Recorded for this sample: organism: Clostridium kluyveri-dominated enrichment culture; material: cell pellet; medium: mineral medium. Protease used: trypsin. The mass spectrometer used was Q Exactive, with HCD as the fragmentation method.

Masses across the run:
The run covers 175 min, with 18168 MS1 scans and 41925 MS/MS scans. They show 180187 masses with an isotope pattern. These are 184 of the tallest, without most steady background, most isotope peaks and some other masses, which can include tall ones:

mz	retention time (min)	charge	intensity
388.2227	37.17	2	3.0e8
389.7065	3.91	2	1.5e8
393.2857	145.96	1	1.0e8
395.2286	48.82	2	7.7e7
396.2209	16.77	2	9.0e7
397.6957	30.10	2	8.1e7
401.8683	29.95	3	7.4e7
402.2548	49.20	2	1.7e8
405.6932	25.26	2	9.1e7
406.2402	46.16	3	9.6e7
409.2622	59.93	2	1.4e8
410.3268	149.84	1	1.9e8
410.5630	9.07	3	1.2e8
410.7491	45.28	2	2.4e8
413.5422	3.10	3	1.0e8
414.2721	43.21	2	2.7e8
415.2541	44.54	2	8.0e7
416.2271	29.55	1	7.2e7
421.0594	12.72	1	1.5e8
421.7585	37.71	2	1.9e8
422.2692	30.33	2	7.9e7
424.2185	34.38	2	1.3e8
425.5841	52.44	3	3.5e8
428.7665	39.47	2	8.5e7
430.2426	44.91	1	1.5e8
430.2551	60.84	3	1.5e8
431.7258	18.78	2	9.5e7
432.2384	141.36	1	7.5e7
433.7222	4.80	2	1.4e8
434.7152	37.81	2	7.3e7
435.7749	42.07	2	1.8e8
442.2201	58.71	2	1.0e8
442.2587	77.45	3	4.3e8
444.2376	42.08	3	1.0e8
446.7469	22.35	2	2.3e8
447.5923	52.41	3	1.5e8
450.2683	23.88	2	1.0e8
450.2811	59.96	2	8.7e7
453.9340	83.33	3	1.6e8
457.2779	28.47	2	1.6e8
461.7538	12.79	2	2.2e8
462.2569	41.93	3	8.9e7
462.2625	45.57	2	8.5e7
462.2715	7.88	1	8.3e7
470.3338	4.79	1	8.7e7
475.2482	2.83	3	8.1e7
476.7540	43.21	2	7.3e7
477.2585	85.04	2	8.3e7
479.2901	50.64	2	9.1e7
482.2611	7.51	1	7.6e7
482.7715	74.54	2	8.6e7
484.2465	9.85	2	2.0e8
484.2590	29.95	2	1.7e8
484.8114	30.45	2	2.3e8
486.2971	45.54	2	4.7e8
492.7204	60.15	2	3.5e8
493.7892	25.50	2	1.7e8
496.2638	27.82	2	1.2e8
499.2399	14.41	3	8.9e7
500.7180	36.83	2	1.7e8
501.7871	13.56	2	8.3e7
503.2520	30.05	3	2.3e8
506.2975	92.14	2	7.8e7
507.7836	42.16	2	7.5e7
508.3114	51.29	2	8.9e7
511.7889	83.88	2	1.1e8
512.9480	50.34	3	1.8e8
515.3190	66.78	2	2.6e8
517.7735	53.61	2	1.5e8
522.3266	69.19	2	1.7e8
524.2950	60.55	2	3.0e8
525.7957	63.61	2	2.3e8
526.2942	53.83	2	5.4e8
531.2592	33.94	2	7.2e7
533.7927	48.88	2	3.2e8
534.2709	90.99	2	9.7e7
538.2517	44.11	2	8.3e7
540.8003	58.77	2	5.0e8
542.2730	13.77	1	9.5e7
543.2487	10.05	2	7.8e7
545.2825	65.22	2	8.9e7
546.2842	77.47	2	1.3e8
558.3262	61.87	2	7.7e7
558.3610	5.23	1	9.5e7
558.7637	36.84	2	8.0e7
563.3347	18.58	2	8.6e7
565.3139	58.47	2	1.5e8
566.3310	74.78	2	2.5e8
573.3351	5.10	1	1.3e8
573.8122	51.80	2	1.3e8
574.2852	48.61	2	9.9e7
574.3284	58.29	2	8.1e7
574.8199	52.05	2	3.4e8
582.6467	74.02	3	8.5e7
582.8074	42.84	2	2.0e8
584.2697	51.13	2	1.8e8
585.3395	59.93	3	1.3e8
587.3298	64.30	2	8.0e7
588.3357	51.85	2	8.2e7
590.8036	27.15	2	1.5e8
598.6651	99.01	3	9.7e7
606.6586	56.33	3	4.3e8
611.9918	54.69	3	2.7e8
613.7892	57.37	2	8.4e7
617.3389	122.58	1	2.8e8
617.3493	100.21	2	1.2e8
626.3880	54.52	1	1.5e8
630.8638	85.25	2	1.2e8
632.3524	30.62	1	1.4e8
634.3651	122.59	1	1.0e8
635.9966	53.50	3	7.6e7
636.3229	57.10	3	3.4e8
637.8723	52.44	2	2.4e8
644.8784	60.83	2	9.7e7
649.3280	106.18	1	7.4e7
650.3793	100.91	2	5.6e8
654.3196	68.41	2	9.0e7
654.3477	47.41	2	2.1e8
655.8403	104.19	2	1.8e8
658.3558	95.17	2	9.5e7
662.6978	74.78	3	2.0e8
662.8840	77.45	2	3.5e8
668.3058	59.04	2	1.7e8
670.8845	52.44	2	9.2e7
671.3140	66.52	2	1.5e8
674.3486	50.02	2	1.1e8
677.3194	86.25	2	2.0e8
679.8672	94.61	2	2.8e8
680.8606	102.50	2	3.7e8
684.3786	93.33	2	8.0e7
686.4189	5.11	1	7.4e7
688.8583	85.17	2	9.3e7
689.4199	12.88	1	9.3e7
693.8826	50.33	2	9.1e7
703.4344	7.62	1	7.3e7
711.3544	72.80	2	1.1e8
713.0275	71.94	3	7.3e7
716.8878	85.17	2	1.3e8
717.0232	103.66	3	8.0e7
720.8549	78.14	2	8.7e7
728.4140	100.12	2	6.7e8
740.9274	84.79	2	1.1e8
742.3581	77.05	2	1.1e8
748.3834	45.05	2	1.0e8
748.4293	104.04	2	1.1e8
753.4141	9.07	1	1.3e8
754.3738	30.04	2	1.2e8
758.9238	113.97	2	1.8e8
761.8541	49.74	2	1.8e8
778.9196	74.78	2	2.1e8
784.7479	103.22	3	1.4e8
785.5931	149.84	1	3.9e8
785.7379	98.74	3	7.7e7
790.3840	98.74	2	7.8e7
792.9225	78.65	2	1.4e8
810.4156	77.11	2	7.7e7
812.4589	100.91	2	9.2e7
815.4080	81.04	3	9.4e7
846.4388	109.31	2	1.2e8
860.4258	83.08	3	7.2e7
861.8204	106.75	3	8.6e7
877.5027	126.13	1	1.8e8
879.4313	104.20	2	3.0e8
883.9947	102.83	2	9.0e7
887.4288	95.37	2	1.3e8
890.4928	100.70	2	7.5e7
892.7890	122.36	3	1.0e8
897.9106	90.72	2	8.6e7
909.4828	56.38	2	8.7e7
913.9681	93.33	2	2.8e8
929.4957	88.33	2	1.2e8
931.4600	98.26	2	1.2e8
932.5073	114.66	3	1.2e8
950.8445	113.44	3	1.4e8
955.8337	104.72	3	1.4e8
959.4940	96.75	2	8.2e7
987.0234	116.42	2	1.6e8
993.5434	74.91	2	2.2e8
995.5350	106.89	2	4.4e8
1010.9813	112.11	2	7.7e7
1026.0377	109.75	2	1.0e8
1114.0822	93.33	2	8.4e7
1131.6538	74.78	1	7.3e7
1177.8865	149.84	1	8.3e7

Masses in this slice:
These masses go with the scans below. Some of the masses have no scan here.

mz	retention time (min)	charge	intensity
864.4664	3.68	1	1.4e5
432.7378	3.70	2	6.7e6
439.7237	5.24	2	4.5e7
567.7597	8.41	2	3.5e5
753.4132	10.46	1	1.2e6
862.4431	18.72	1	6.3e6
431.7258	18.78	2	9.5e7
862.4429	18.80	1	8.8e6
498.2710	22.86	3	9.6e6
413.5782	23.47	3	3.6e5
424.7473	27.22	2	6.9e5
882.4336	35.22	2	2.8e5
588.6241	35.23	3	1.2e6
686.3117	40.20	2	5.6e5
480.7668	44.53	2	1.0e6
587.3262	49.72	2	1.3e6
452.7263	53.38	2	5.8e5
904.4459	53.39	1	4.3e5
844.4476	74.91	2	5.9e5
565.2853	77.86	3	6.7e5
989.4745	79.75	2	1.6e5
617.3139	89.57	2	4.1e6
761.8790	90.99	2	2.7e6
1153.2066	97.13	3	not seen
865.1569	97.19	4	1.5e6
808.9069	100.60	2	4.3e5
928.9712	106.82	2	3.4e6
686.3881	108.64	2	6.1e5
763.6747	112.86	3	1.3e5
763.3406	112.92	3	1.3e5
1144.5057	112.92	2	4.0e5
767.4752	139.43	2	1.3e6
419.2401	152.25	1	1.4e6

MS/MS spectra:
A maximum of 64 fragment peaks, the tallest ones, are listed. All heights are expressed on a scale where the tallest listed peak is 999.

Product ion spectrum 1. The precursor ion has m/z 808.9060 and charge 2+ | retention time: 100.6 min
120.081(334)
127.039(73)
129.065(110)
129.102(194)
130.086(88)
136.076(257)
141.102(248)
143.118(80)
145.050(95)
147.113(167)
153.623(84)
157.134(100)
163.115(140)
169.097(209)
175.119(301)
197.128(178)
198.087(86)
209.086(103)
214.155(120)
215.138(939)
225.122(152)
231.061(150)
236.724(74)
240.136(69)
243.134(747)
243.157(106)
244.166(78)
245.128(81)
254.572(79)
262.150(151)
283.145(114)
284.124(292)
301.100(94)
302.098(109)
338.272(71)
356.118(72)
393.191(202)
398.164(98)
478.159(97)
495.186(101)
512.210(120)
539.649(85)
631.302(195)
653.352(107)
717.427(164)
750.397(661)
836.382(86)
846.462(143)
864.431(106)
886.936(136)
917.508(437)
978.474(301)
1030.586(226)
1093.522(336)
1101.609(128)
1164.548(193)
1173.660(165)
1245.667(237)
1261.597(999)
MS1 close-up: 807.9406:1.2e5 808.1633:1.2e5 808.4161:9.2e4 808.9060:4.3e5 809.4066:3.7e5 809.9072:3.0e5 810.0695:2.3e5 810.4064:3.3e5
Best match: ELLPADNNPFLMSR
Probability correct: 99%
Interpreted peaks:
120.081 immonium F
141.102 internal PA-CO
169.097 internal PA
175.119 y(1)
215.138 a(2)
225.122 b(2)-H2O
243.134 b(2)
245.128 y(2)-NH3
262.150 y(2)
284.124 internal PAD
393.191 y(3)
398.164 internal PADN
512.210 internal PADNN
631.302 y(11)^2
750.397 y(6)
864.431 y(7)
978.474 y(8)
1164.548 y(10)
1261.597 y(11)

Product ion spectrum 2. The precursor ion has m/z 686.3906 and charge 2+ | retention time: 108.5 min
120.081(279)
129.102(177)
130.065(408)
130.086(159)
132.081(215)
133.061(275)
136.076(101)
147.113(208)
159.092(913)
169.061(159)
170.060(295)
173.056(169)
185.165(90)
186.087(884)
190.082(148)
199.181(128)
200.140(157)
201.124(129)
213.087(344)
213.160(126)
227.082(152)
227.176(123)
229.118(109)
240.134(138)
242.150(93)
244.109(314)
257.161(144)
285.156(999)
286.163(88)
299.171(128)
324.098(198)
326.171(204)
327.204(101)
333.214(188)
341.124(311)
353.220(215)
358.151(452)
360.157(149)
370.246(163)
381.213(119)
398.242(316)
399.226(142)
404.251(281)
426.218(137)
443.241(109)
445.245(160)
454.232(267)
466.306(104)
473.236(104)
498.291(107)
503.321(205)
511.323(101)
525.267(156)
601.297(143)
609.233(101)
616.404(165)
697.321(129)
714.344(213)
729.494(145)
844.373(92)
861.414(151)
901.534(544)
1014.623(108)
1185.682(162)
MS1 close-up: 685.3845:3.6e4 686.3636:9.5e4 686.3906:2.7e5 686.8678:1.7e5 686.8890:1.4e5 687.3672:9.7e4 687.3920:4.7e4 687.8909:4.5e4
Best match: WGNIGDIIVASVK
Probability correct: 90%
Interpreted peaks:
129.102 y(1)-H2O
130.086 y(1)-NH3
147.113 y(1)
159.092 immonium W
244.109 b(2)
285.156 internal GNI
333.214 y(3)
341.124 b(3)-NH3
358.151 b(3)
399.226 internal IGDI
404.251 y(4)
503.321 y(5)
616.404 y(6)
729.494 y(7)
901.534 y(9)
1014.623 y(10)
1185.682 y(12)

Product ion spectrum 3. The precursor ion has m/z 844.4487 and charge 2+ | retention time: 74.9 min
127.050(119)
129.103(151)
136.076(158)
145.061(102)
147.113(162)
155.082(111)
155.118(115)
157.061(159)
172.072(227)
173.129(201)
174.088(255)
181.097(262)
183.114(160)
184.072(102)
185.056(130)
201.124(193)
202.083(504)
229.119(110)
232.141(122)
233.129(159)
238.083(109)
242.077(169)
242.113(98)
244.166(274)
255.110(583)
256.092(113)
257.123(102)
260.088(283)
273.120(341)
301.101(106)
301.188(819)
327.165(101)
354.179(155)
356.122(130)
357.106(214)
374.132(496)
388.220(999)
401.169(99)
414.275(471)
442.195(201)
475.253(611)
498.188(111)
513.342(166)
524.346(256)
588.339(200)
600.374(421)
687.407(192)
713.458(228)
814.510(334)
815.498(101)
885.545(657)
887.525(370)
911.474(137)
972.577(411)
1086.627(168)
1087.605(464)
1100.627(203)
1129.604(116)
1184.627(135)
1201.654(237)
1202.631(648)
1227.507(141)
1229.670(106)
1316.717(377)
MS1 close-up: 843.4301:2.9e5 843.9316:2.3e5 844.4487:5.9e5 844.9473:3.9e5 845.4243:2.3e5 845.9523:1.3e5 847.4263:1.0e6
Best match: GNTVSENVSLVISPGSK
Probability correct: 99%
Interpreted peaks:
129.103 y(1)-H2O
147.113 y(1)
172.072 b(2)
242.113 internal SPG
255.110 b(3)-H2O
256.092 b(3)-NH3
273.120 b(3)
354.179 b(4)-H2O
388.220 y(4)
442.195 b(5)-NH3
475.253 y(5)
588.339 y(6)
687.407 y(7)
887.525 y(9)
1100.627 y(11)
1229.670 y(12)
1316.717 y(13)
Probably mixed in: NSGDLDNSATLSVIGPK, charge 2, m/z 844.43; its peaks: b(2) 202.083, y(2) 244.166, y(3) 301.188, b(4) 374.132, y(4) 414.275, y(5) 513.342, y(6) 600.374, y(7) 713.458, y(8) 814.510, y(9) 885.545, y(10) 972.577, y(11) 1086.627, y(12) 1201.654

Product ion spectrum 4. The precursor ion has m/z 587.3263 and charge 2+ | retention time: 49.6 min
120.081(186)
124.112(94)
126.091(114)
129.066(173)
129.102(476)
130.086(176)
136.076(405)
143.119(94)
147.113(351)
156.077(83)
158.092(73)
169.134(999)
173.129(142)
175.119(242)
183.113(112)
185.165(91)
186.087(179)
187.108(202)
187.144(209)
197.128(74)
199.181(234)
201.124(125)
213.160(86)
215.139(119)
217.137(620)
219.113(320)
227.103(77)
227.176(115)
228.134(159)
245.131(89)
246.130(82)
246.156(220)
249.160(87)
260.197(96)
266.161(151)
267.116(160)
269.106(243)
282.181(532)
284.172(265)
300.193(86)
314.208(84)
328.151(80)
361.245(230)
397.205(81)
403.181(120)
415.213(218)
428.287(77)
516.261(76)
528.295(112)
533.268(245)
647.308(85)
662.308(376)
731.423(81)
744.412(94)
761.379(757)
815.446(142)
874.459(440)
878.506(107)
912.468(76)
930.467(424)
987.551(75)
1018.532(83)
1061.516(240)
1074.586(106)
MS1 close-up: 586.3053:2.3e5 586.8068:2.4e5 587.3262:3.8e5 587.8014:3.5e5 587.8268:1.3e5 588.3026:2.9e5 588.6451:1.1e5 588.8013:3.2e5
Best match: VSIIVETGEAR
Probability correct: 99%
Interpreted peaks:
158.092 y(1)-NH3
175.119 y(1)
187.108 b(2)
246.156 y(2)
282.181 b(3)-H2O
300.193 b(3)
314.208 internal SII
533.268 y(5)
662.308 y(6)
761.379 y(7)
874.459 y(8)
987.551 y(9)
1074.586 y(10)

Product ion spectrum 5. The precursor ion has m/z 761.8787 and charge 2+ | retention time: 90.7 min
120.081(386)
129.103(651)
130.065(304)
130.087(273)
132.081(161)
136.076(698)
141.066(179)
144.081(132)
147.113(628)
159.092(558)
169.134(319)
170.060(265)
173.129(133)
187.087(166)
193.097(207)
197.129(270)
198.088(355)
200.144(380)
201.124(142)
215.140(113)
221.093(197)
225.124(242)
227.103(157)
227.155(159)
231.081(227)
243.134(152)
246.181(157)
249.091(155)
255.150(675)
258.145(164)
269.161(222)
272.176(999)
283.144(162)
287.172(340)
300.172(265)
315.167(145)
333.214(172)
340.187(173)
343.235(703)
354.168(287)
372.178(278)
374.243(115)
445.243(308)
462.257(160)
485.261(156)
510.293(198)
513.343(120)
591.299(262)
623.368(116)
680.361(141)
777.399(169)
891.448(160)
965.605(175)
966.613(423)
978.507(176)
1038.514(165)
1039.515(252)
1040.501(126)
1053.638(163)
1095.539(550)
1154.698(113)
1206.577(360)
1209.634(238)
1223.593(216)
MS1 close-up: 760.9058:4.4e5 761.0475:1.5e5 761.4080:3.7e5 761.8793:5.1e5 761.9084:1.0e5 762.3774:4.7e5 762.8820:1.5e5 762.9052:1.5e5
Best match: WLQGFNSVEESVK
Probability correct: 99%
Interpreted peaks:
120.081 immonium F
129.103 y(1)-H2O
130.087 y(1)-NH3
147.113 y(1)
159.092 immonium W
246.181 y(2)
272.176 a(2)
300.172 b(2)
333.214 y(3)
462.257 y(4)
591.299 y(5)
777.399 y(7)
891.448 y(8)
1038.514 y(9)
1095.539 y(10)
1206.577 y(11)-NH3
1223.593 y(11)

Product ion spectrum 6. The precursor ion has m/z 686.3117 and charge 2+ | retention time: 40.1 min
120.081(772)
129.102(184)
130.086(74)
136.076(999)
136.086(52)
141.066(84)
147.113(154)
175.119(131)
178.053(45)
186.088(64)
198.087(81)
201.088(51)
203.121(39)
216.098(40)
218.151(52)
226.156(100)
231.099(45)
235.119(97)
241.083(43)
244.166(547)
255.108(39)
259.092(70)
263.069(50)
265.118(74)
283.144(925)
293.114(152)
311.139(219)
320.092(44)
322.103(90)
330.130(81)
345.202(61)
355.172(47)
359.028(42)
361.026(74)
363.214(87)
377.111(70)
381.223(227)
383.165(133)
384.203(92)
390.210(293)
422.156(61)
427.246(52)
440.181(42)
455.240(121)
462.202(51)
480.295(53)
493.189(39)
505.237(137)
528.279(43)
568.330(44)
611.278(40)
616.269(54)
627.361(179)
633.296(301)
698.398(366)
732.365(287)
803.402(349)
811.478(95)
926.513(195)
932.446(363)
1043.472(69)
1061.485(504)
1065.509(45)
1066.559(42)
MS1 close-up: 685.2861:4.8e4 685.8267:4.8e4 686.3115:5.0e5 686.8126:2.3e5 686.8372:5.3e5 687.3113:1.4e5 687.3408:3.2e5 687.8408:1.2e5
Best match: FYEEAVQDSQR
Probability correct: 99%
Interpreted peaks:
120.081 immonium F
136.076 immonium Y
175.119 y(1)
198.087 internal SQ-H2O
201.088 internal EA
216.098 internal SQ
231.099 internal EE-CO
241.083 internal EE-H2O
259.092 internal EE
265.118 internal YE-CO
283.144 a(2)
293.114 internal YE
311.139 b(2)
330.130 internal EEA
390.210 y(3)
422.156 internal YEE
440.181 b(3)
505.237 y(4)
616.269 y(5)-NH3
633.296 y(5)
732.365 y(6)
803.402 y(7)
932.446 y(8)
1043.472 y(9)-H2O
1061.485 y(9)

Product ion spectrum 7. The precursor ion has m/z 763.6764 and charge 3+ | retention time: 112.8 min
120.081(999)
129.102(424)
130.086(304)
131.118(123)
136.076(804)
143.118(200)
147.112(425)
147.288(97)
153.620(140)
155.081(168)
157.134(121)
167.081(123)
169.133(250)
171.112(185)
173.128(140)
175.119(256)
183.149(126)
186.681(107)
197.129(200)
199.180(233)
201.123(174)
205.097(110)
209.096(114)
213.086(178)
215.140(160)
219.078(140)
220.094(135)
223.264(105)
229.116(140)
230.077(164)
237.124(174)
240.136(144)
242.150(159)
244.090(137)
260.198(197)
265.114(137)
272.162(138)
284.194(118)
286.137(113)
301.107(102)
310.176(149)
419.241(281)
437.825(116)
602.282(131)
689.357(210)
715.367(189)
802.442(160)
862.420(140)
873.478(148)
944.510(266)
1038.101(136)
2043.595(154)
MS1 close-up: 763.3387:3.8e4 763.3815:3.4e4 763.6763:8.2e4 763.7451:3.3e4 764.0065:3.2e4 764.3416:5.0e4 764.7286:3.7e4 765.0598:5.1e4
Best match: YTDSQGMDALQESFIEYYK as its M+1 isotope
Probability correct: 90%
Interpreted peaks:
120.081 immonium F
129.102 y(1)-H2O
130.086 y(1)-NH3
136.076 immonium Y
147.112 y(1)
237.124 y(3)^2
265.114 b(2)
310.176 y(2)
602.282 y(4)
715.367 y(5)
862.420 y(6)

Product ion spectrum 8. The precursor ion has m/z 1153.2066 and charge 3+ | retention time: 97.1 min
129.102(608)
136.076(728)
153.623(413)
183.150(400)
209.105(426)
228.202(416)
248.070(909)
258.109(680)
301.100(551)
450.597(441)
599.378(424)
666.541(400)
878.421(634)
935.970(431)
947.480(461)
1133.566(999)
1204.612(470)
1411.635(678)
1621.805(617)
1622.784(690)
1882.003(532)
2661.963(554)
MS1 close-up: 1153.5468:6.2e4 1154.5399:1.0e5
Best match: SC(+57.02)TSSSTILSAHTSLC(+57.02)AAPIYDWGTEEQKQK as its M+1 isotope
Probability correct: 60%
Interpreted peaks:
129.102 y(1)-H2O
136.076 immonium Y
248.070 b(2)
947.480 y(8)
1133.566 y(9)
1411.635 y(11)
1621.805 y(13)

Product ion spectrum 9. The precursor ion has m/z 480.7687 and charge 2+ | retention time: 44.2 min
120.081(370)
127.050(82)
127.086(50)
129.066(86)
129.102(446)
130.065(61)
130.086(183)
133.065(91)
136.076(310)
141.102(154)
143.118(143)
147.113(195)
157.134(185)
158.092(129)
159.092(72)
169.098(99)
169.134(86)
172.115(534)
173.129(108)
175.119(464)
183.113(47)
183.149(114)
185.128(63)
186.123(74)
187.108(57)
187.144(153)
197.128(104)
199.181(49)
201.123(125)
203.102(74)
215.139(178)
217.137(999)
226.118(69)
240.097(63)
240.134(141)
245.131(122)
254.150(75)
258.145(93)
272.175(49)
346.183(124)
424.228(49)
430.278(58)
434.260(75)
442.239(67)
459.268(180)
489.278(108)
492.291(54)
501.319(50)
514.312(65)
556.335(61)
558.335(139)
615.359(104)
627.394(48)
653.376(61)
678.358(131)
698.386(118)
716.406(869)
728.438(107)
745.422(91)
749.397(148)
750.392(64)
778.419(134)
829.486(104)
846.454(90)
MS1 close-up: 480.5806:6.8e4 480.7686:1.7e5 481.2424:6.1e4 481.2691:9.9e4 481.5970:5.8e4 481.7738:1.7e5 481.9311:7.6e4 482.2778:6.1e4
Best match: MIGTVLGNR
Probability correct: 99%
Interpreted peaks:
158.092 y(1)-NH3
175.119 y(1)
217.137 a(2)
240.134 internal GTV-H2O
245.131 b(2)
258.145 internal GTV
346.183 y(3)
442.239 y(4)-NH3
459.268 y(4)
558.335 y(5)
615.359 b(6)
698.386 y(7)-H2O
716.406 y(7)
829.486 y(8)

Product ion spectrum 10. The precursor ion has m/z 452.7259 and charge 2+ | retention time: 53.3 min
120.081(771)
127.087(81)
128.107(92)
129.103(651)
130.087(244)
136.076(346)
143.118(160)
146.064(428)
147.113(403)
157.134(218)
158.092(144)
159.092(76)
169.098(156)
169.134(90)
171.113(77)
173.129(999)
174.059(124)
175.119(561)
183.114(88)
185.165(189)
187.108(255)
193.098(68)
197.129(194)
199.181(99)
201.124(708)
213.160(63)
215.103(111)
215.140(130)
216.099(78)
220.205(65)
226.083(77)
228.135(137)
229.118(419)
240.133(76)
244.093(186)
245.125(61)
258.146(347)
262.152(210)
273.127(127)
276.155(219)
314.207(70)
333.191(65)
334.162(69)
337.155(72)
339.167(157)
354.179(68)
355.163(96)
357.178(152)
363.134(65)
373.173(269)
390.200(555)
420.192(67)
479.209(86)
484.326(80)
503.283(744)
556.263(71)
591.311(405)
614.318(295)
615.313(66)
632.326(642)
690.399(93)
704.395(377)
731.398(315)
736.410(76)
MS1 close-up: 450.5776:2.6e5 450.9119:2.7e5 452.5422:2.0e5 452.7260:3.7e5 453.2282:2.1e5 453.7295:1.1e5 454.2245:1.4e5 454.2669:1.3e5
Best match: (+42.01)-MVEINEK
Probability correct: 99%
Interpreted peaks:
129.103 y(1)-H2O
130.087 y(1)-NH3
146.064 a(1)
147.113 y(1)
174.059 b(1)
258.146 y(2)-H2O
273.127 b(2)
276.155 y(2)
339.167 internal EIN-H2O
357.178 internal EIN
373.173 y(3)-NH3
390.200 y(3)
503.283 y(4)
614.318 y(5)-H2O
632.326 y(5)
731.398 y(6)

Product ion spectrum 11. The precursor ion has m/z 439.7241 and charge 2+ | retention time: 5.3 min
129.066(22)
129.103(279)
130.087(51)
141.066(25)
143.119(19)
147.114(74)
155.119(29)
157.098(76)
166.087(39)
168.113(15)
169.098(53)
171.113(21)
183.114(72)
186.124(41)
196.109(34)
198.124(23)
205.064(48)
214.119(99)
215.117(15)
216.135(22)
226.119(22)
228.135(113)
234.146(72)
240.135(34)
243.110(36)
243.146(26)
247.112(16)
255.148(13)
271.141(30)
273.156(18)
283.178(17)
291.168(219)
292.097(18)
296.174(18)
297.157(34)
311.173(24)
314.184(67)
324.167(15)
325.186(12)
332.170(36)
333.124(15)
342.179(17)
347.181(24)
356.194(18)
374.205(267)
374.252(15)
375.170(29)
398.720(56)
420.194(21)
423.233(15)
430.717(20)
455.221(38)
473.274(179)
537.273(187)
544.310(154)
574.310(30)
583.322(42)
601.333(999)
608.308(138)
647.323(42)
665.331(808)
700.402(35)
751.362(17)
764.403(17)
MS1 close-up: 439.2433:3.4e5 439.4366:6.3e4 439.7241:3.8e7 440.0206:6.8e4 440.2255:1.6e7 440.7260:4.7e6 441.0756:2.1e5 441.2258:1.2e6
Best match: GGVGAVM(+15.99)GSK
Probability correct: 99%
Interpreted peaks:
129.103 y(1)-H2O
130.087 y(1)-NH3
147.114 y(1)
186.124 a(3)
196.109 b(3)-H2O
214.119 b(3)
216.135 y(2)-H2O
228.135 internal VGA
234.146 y(2)
243.146 a(4)
271.141 b(4)
273.156 y(3)-H2O
291.168 y(3)
292.097 internal M(+15.99)GS
314.184 a(5)
324.167 b(5)-H2O
342.179 b(5)
374.205 y(4)-CH4SO
375.170 internal GAVM(+15.99)
420.194 y(4)-H2O
423.233 b(6)-H2O
430.717 precursor-H2O^2
473.274 y(5)-CH4SO
537.273 y(5)
544.310 y(6)-CH4SO
601.333 y(7)-CH4SO
608.308 y(6)
647.323 y(7)-H2O
665.331 y(7)
700.402 y(8)-CH4SO
764.403 y(8)

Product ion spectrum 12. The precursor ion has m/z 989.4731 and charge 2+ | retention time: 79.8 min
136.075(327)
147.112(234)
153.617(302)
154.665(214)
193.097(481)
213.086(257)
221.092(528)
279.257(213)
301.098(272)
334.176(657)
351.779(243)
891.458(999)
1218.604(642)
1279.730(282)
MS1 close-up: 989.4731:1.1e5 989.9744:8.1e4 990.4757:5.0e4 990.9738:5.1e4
Best match: GYIVDPDPTEPGVQEAYK
Probability correct: 90%
Interpreted peaks:
136.075 immonium Y
147.112 y(1)
193.097 a(2)
213.086 internal DP
221.092 b(2)
334.176 b(3)
891.458 y(8)
1218.604 y(11)

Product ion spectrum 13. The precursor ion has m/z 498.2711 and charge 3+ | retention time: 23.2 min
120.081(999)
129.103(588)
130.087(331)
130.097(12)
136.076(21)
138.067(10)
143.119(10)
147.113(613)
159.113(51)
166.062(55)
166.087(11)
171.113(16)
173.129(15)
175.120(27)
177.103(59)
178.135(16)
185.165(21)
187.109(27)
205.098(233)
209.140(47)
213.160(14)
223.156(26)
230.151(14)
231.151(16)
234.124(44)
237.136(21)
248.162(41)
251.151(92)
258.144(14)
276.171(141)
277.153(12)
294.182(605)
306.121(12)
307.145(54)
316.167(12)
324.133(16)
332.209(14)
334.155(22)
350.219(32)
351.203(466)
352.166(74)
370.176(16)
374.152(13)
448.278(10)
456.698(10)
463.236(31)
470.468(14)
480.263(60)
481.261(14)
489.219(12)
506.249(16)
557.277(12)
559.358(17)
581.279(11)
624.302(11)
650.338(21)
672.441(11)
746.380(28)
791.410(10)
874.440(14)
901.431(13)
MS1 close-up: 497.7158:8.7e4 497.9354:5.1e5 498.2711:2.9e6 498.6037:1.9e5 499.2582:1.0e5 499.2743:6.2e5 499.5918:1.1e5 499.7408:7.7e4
Best match: IHVLQNHSDSITK as its M+1 isotope
Probability correct: 99%
Interpreted peaks:
129.103 y(1)-H2O
130.087 y(1)-NH3
147.113 y(1)
223.156 a(2)
230.151 y(2)-H2O
248.162 y(2)
251.151 b(2)
332.209 b(3)-H2O
350.219 b(3)
448.278 y(4)
506.249 y(9)-H2O^2
557.277 b(10)-H2O^2
650.338 y(6)
901.431 y(8)

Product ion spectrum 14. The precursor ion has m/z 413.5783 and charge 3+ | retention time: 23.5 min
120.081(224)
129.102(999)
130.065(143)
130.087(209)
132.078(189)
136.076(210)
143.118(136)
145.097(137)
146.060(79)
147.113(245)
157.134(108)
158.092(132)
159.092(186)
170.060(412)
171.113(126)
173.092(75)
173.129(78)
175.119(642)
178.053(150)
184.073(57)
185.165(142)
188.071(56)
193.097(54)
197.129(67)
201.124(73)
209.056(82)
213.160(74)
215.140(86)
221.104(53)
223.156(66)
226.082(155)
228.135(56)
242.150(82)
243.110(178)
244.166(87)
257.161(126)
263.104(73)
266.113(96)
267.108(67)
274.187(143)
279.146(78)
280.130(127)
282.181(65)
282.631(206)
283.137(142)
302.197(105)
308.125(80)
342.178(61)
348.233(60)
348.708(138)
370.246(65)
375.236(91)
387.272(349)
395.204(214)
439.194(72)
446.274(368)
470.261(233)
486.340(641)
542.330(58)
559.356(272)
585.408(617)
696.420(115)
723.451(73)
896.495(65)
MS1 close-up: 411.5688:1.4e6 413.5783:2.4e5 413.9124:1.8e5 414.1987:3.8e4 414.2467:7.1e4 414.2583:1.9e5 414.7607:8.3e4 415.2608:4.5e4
Best match: LKTAEHIASLR
Probability correct: 98%
Interpreted peaks:
158.092 y(1)-NH3
175.119 y(1)
348.708 y(6)^2
375.236 y(3)
446.274 y(4)
542.330 y(5)-NH3
559.356 y(5)
696.420 y(6)
896.495 y(8)

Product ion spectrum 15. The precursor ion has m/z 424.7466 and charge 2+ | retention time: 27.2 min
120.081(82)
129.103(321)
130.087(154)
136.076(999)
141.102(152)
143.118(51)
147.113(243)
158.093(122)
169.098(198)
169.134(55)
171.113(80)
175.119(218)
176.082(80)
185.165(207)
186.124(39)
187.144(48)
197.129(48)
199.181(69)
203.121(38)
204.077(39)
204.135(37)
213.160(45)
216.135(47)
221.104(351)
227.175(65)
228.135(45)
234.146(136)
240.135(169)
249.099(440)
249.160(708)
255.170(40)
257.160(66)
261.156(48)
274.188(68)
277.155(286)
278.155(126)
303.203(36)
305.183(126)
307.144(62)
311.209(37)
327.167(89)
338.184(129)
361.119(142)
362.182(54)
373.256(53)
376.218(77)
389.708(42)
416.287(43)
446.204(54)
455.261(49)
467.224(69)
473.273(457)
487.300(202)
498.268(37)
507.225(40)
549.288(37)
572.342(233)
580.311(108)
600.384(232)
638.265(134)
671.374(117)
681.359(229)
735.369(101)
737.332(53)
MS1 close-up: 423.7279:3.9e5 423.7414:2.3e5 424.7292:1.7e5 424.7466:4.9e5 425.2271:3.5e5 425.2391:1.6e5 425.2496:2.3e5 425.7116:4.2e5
Best match: YLVPAASK
Probability correct: 99%
Interpreted peaks:
129.103 y(1)-H2O
130.087 y(1)-NH3
136.076 immonium Y
147.113 y(1)
216.135 y(2)-H2O
228.135 y(5)-H2O^2
234.146 y(2)
240.135 internal PAA
249.160 a(2)
277.155 b(2)
305.183 y(3)
327.167 internal PAAS
473.273 b(4)
572.342 y(6)

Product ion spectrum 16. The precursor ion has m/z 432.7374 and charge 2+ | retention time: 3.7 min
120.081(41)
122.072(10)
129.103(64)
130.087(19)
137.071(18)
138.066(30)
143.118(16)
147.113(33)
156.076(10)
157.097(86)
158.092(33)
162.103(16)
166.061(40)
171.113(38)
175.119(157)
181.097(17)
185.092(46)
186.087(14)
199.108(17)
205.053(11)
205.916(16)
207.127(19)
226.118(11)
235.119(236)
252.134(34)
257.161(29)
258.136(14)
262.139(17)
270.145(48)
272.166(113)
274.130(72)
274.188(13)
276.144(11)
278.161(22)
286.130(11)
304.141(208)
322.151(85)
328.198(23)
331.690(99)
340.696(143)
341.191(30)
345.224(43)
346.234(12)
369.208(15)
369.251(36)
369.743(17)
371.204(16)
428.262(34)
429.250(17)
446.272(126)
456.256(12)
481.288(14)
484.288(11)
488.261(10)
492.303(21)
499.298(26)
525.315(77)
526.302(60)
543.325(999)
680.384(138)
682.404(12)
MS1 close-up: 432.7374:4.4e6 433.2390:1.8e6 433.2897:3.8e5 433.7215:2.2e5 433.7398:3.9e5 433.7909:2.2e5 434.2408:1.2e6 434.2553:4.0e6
Best match: SPHPTAVR
Probability correct: 99%
Interpreted peaks:
143.118 internal AV-CO
157.097 a(2)
158.092 y(1)-NH3
171.113 internal AV
175.119 y(1)
181.097 internal PT-H2O
185.092 b(2)
199.108 internal PT
235.119 internal PH
252.134 internal PTA-H2O
257.161 y(2)-NH3
270.145 internal PTA
272.166 y(5)^2
274.188 y(2)
304.141 b(3)-H2O
322.151 b(3)
328.198 y(3)-NH3
331.690 y(6)-H2O^2
340.696 y(6)^2
345.224 y(3)
428.262 y(4)-H2O
429.250 y(4)-NH3
446.272 y(4)
525.315 y(5)-H2O
526.302 y(5)-NH3
543.325 y(5)
680.384 y(6)

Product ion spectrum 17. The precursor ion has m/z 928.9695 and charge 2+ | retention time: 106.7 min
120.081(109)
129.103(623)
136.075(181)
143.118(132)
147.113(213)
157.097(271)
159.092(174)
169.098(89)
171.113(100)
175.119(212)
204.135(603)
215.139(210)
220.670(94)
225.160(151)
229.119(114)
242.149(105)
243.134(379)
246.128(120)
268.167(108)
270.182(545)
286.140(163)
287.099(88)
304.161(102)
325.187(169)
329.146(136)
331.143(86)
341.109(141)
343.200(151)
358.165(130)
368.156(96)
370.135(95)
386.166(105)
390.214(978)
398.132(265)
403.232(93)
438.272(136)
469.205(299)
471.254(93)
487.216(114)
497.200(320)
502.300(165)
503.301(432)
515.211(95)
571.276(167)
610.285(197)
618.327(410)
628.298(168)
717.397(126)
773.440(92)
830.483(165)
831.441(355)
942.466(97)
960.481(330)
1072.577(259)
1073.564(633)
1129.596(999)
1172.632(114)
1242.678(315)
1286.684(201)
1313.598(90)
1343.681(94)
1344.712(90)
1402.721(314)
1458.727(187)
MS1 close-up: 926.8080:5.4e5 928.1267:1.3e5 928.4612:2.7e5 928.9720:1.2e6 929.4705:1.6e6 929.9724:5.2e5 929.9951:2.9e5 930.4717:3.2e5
Best match: GVIEN(+0.98)GGGVIENVDIWGK
Probability correct: 99%
Interpreted peaks:
129.103 a(2)
147.113 y(1)
157.097 b(2)
159.092 immonium W
204.135 y(2)
215.139 internal IE-CO
229.119 internal DI
243.134 internal IE
270.182 b(3)
287.099 internal N(+0.98)GGG
329.146 internal NVD
390.214 y(3)
503.301 y(4)
571.276 b(6)
610.285 b(7)-H2O
618.327 y(5)
628.298 b(7)
717.397 y(6)
831.441 y(7)
942.466 y(8)-H2O
960.481 y(8)
1073.564 y(9)
1172.632 y(10)
1286.684 y(12)
1343.681 y(13)
1458.727 y(14)

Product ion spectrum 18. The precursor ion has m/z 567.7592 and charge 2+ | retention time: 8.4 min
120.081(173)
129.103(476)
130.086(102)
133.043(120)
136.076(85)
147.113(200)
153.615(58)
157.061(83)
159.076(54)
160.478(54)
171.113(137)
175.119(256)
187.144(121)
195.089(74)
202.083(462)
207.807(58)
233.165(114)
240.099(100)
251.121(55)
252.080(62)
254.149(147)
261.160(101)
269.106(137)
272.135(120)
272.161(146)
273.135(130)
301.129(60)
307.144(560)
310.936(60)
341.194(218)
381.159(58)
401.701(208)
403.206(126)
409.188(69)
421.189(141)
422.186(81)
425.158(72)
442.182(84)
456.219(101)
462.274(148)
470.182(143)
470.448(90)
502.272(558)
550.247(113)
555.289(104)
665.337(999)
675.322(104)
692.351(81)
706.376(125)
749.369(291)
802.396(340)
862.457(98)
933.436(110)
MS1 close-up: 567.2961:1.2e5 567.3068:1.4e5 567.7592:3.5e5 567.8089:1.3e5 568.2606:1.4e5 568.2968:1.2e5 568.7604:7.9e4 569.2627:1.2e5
Best match: SNMHYVNNR
Probability correct: 99%
Interpreted peaks:
136.076 immonium Y
175.119 y(1)
202.083 b(2)
272.135 y(2)-NH3
401.701 y(6)^2
403.206 y(3)
470.182 b(4)
502.272 y(4)
665.337 y(5)
802.396 y(6)
933.436 y(7)

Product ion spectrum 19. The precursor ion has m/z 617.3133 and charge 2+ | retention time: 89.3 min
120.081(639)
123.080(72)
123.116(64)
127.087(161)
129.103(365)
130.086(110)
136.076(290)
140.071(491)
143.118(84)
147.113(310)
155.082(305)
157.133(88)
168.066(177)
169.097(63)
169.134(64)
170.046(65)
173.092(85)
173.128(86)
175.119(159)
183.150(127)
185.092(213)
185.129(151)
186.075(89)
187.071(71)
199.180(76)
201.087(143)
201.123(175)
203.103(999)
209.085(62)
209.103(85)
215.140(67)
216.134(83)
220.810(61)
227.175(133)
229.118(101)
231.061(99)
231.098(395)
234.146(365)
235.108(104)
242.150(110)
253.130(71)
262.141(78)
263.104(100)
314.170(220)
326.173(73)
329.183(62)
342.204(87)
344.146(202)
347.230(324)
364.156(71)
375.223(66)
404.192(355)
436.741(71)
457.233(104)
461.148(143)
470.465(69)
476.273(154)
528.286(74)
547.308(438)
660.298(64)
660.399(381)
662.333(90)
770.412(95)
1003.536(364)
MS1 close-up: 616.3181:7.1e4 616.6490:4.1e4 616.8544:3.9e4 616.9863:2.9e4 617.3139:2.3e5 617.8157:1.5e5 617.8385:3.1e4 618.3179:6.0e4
Best match: TEDDLLAELSK
Probability correct: 99%
Interpreted peaks:
129.103 y(1)-H2O
130.086 y(1)-NH3
147.113 y(1)
203.103 a(2)
216.134 y(2)-H2O
231.098 b(2)
234.146 y(2)
314.170 internal LAE
342.204 internal DLL
344.146 internal DDL
347.230 y(3)
457.233 internal DDLL
461.148 b(4)
476.273 y(4)
547.308 y(5)
660.399 y(6)
1003.536 y(9)

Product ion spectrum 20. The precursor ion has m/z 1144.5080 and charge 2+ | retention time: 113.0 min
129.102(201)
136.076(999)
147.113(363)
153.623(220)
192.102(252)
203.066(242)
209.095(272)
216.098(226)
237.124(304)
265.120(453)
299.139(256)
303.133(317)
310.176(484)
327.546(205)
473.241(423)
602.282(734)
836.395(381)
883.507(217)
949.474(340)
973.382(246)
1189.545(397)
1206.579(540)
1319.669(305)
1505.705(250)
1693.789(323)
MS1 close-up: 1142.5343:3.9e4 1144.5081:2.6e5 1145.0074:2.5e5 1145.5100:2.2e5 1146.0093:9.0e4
Best match: YTDSQGMDALQESFIEYYK
Probability correct: 99%
Interpreted peaks:
129.102 y(1)-H2O
136.076 immonium Y
147.113 y(1)
203.066 internal DS
216.098 internal SQ
237.124 a(2)
265.120 b(2)
310.176 y(2)
473.241 y(3)
602.282 y(4)
949.474 y(7)
1189.545 y(9)-NH3
1206.579 y(9)
1319.669 y(10)
1505.705 y(12)
1693.789 y(14)

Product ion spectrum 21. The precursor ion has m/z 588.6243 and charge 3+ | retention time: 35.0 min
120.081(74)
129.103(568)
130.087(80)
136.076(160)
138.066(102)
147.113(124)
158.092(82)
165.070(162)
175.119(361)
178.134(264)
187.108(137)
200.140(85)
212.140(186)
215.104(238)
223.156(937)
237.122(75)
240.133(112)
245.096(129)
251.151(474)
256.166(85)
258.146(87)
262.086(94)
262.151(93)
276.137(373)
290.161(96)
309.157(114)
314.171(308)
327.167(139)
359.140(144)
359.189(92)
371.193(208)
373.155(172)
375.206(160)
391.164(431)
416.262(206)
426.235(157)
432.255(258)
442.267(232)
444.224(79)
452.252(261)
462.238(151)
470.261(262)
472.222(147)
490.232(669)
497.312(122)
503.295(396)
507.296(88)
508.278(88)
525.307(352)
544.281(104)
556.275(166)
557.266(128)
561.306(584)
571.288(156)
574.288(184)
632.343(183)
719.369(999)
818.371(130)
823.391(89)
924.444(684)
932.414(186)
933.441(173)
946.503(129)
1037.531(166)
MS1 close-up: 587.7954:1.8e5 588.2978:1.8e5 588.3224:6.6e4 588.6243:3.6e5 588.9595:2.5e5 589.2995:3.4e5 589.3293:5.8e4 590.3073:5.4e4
Best match: KETNTPM(+15.99)NISEAGISR
Probability correct: 99%
Interpreted peaks:
158.092 y(1)-NH3
175.119 y(1)
237.122 b(4)^2
240.133 b(2)-H2O
258.146 b(2)
262.151 y(2)
327.167 b(6)-H2O^2
359.140 internal PM(+15.99)N
359.189 b(3)
371.193 internal EAGI
432.255 y(4)
472.222 internal PM(+15.99)NI
503.295 y(5)
556.275 b(5)-H2O
557.266 b(5)-NH3
574.288 b(5)
632.343 y(6)
719.369 y(7)
818.371 b(7)
932.414 b(8)
946.503 y(9)
Probably mixed in: HITYEDLQR, charge 2, m/z 587.79; its peaks: b(2) 251.151, y(3) 416.262, y(6) 823.391, y(7) 924.444, y(8) 1037.531

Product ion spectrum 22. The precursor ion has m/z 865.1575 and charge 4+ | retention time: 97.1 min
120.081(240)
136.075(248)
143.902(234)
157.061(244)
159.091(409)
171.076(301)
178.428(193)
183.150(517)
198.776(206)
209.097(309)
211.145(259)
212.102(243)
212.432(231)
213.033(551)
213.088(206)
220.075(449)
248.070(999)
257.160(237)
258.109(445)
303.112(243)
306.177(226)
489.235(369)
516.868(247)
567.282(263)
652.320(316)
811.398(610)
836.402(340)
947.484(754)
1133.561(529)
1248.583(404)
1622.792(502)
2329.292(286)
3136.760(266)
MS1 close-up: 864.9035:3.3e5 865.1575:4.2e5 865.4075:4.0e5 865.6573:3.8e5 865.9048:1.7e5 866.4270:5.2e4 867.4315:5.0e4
Best match: SC(+57.02)TSSSTILSAHTSLC(+57.02)AAPIYDWGTEEQKQK as its M+1 isotope
Probability correct: 60%
Interpreted peaks:
136.075 immonium Y
159.091 immonium W
220.075 a(2)
248.070 b(2)
257.160 y(2)-H2O
303.112 internal C(+57.02)AA
489.235 internal PIYD
567.282 y(9)^2
811.398 y(13)^2
947.484 y(8)
1133.561 y(9)
1248.583 y(10)

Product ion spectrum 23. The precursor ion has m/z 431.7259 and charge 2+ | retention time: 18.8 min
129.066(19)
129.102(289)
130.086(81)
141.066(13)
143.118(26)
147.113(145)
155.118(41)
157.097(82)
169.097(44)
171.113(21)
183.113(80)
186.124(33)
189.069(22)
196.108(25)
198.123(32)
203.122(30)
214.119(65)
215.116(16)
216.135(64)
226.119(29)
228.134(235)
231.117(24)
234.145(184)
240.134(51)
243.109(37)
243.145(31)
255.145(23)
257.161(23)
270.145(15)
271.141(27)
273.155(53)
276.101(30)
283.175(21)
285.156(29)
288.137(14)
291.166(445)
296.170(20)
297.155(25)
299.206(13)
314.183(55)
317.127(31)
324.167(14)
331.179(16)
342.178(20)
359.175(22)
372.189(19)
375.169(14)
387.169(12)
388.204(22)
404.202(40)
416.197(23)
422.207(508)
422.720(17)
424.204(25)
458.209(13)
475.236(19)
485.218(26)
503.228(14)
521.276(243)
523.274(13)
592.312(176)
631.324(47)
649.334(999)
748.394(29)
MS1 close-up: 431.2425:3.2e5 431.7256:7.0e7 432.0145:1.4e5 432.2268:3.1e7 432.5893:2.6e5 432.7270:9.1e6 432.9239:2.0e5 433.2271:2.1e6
Compared with scan 11, this peptide measures about 16.00 Da lighter. Shared peaks include scan 11's b(3), b(4), b(5), y(1), y(2) and y(3). Shifted by that mass: that scan's y(5) to 521.276, y(6) to 592.312, y(7) to 649.334.
Best match: GGVGAVMGSK
Probability correct: 99%
Interpreted peaks:
129.066 internal GA
129.102 y(1)-H2O
130.086 y(1)-NH3
143.118 internal AV-CO
147.113 y(1)
157.097 internal GV
171.113 internal AV
186.124 a(3)
189.069 internal MG
196.108 b(3)-H2O
203.122 internal VM-CO
214.119 b(3)
216.135 y(2)-H2O
228.134 internal VGA
231.117 internal VM
234.145 y(2)
243.145 a(4)
271.141 b(4)
273.155 y(3)-H2O
276.101 internal MGS
285.156 internal GVGA
288.137 internal VMG
291.166 y(3)
314.183 a(5)
324.167 b(5)-H2O
342.178 b(5)
359.175 internal GAVM
375.169 internal VMGS
422.207 y(4)
422.720 precursor-H2O^2
521.276 y(5)
592.312 y(6)
631.324 y(7)-H2O
649.334 y(7)

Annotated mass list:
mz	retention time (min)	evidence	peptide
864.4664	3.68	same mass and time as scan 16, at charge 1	SPHPTAVR
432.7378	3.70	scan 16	SPHPTAVR
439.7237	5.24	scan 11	GGVGAVM(+15.99)GSK
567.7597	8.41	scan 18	SNMHYVNNR
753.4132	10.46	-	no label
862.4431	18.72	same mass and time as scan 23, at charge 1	GGVGAVMGSK
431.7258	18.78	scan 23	GGVGAVMGSK
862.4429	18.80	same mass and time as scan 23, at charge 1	GGVGAVMGSK
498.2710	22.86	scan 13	IHVLQNHSDSITK as its M+1 isotope
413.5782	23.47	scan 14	LKTAEHIASLR
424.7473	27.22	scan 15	YLVPAASK
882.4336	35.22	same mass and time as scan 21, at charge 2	KETNTPM(+15.99)NISEAGISR
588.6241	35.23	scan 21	KETNTPM(+15.99)NISEAGISR
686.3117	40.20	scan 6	FYEEAVQDSQR
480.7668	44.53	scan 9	MIGTVLGNR
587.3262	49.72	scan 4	VSIIVETGEAR
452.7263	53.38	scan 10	(+42.01)-MVEINEK
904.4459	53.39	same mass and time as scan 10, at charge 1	(+42.01)-MVEINEK
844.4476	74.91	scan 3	GNTVSENVSLVISPGSK
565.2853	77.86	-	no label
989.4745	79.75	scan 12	GYIVDPDPTEPGVQEAYK
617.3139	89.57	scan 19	TEDDLLAELSK
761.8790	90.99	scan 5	WLQGFNSVEESVK
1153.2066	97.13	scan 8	SC(+57.02)TSSSTILSAHTSLC(+57.02)AAPIYDWGTEEQKQK as its M+1 isotope (uncertain)
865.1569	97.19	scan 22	SC(+57.02)TSSSTILSAHTSLC(+57.02)AAPIYDWGTEEQKQK as its M+1 isotope (uncertain)
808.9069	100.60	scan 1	ELLPADNNPFLMSR
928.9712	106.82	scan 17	GVIEN(+0.98)GGGVIENVDIWGK
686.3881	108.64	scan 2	WGNIGDIIVASVK
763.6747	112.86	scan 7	YTDSQGMDALQESFIEYYK as its M+1 isotope
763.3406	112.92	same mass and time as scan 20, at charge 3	YTDSQGMDALQESFIEYYK
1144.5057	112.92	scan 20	YTDSQGMDALQESFIEYYK
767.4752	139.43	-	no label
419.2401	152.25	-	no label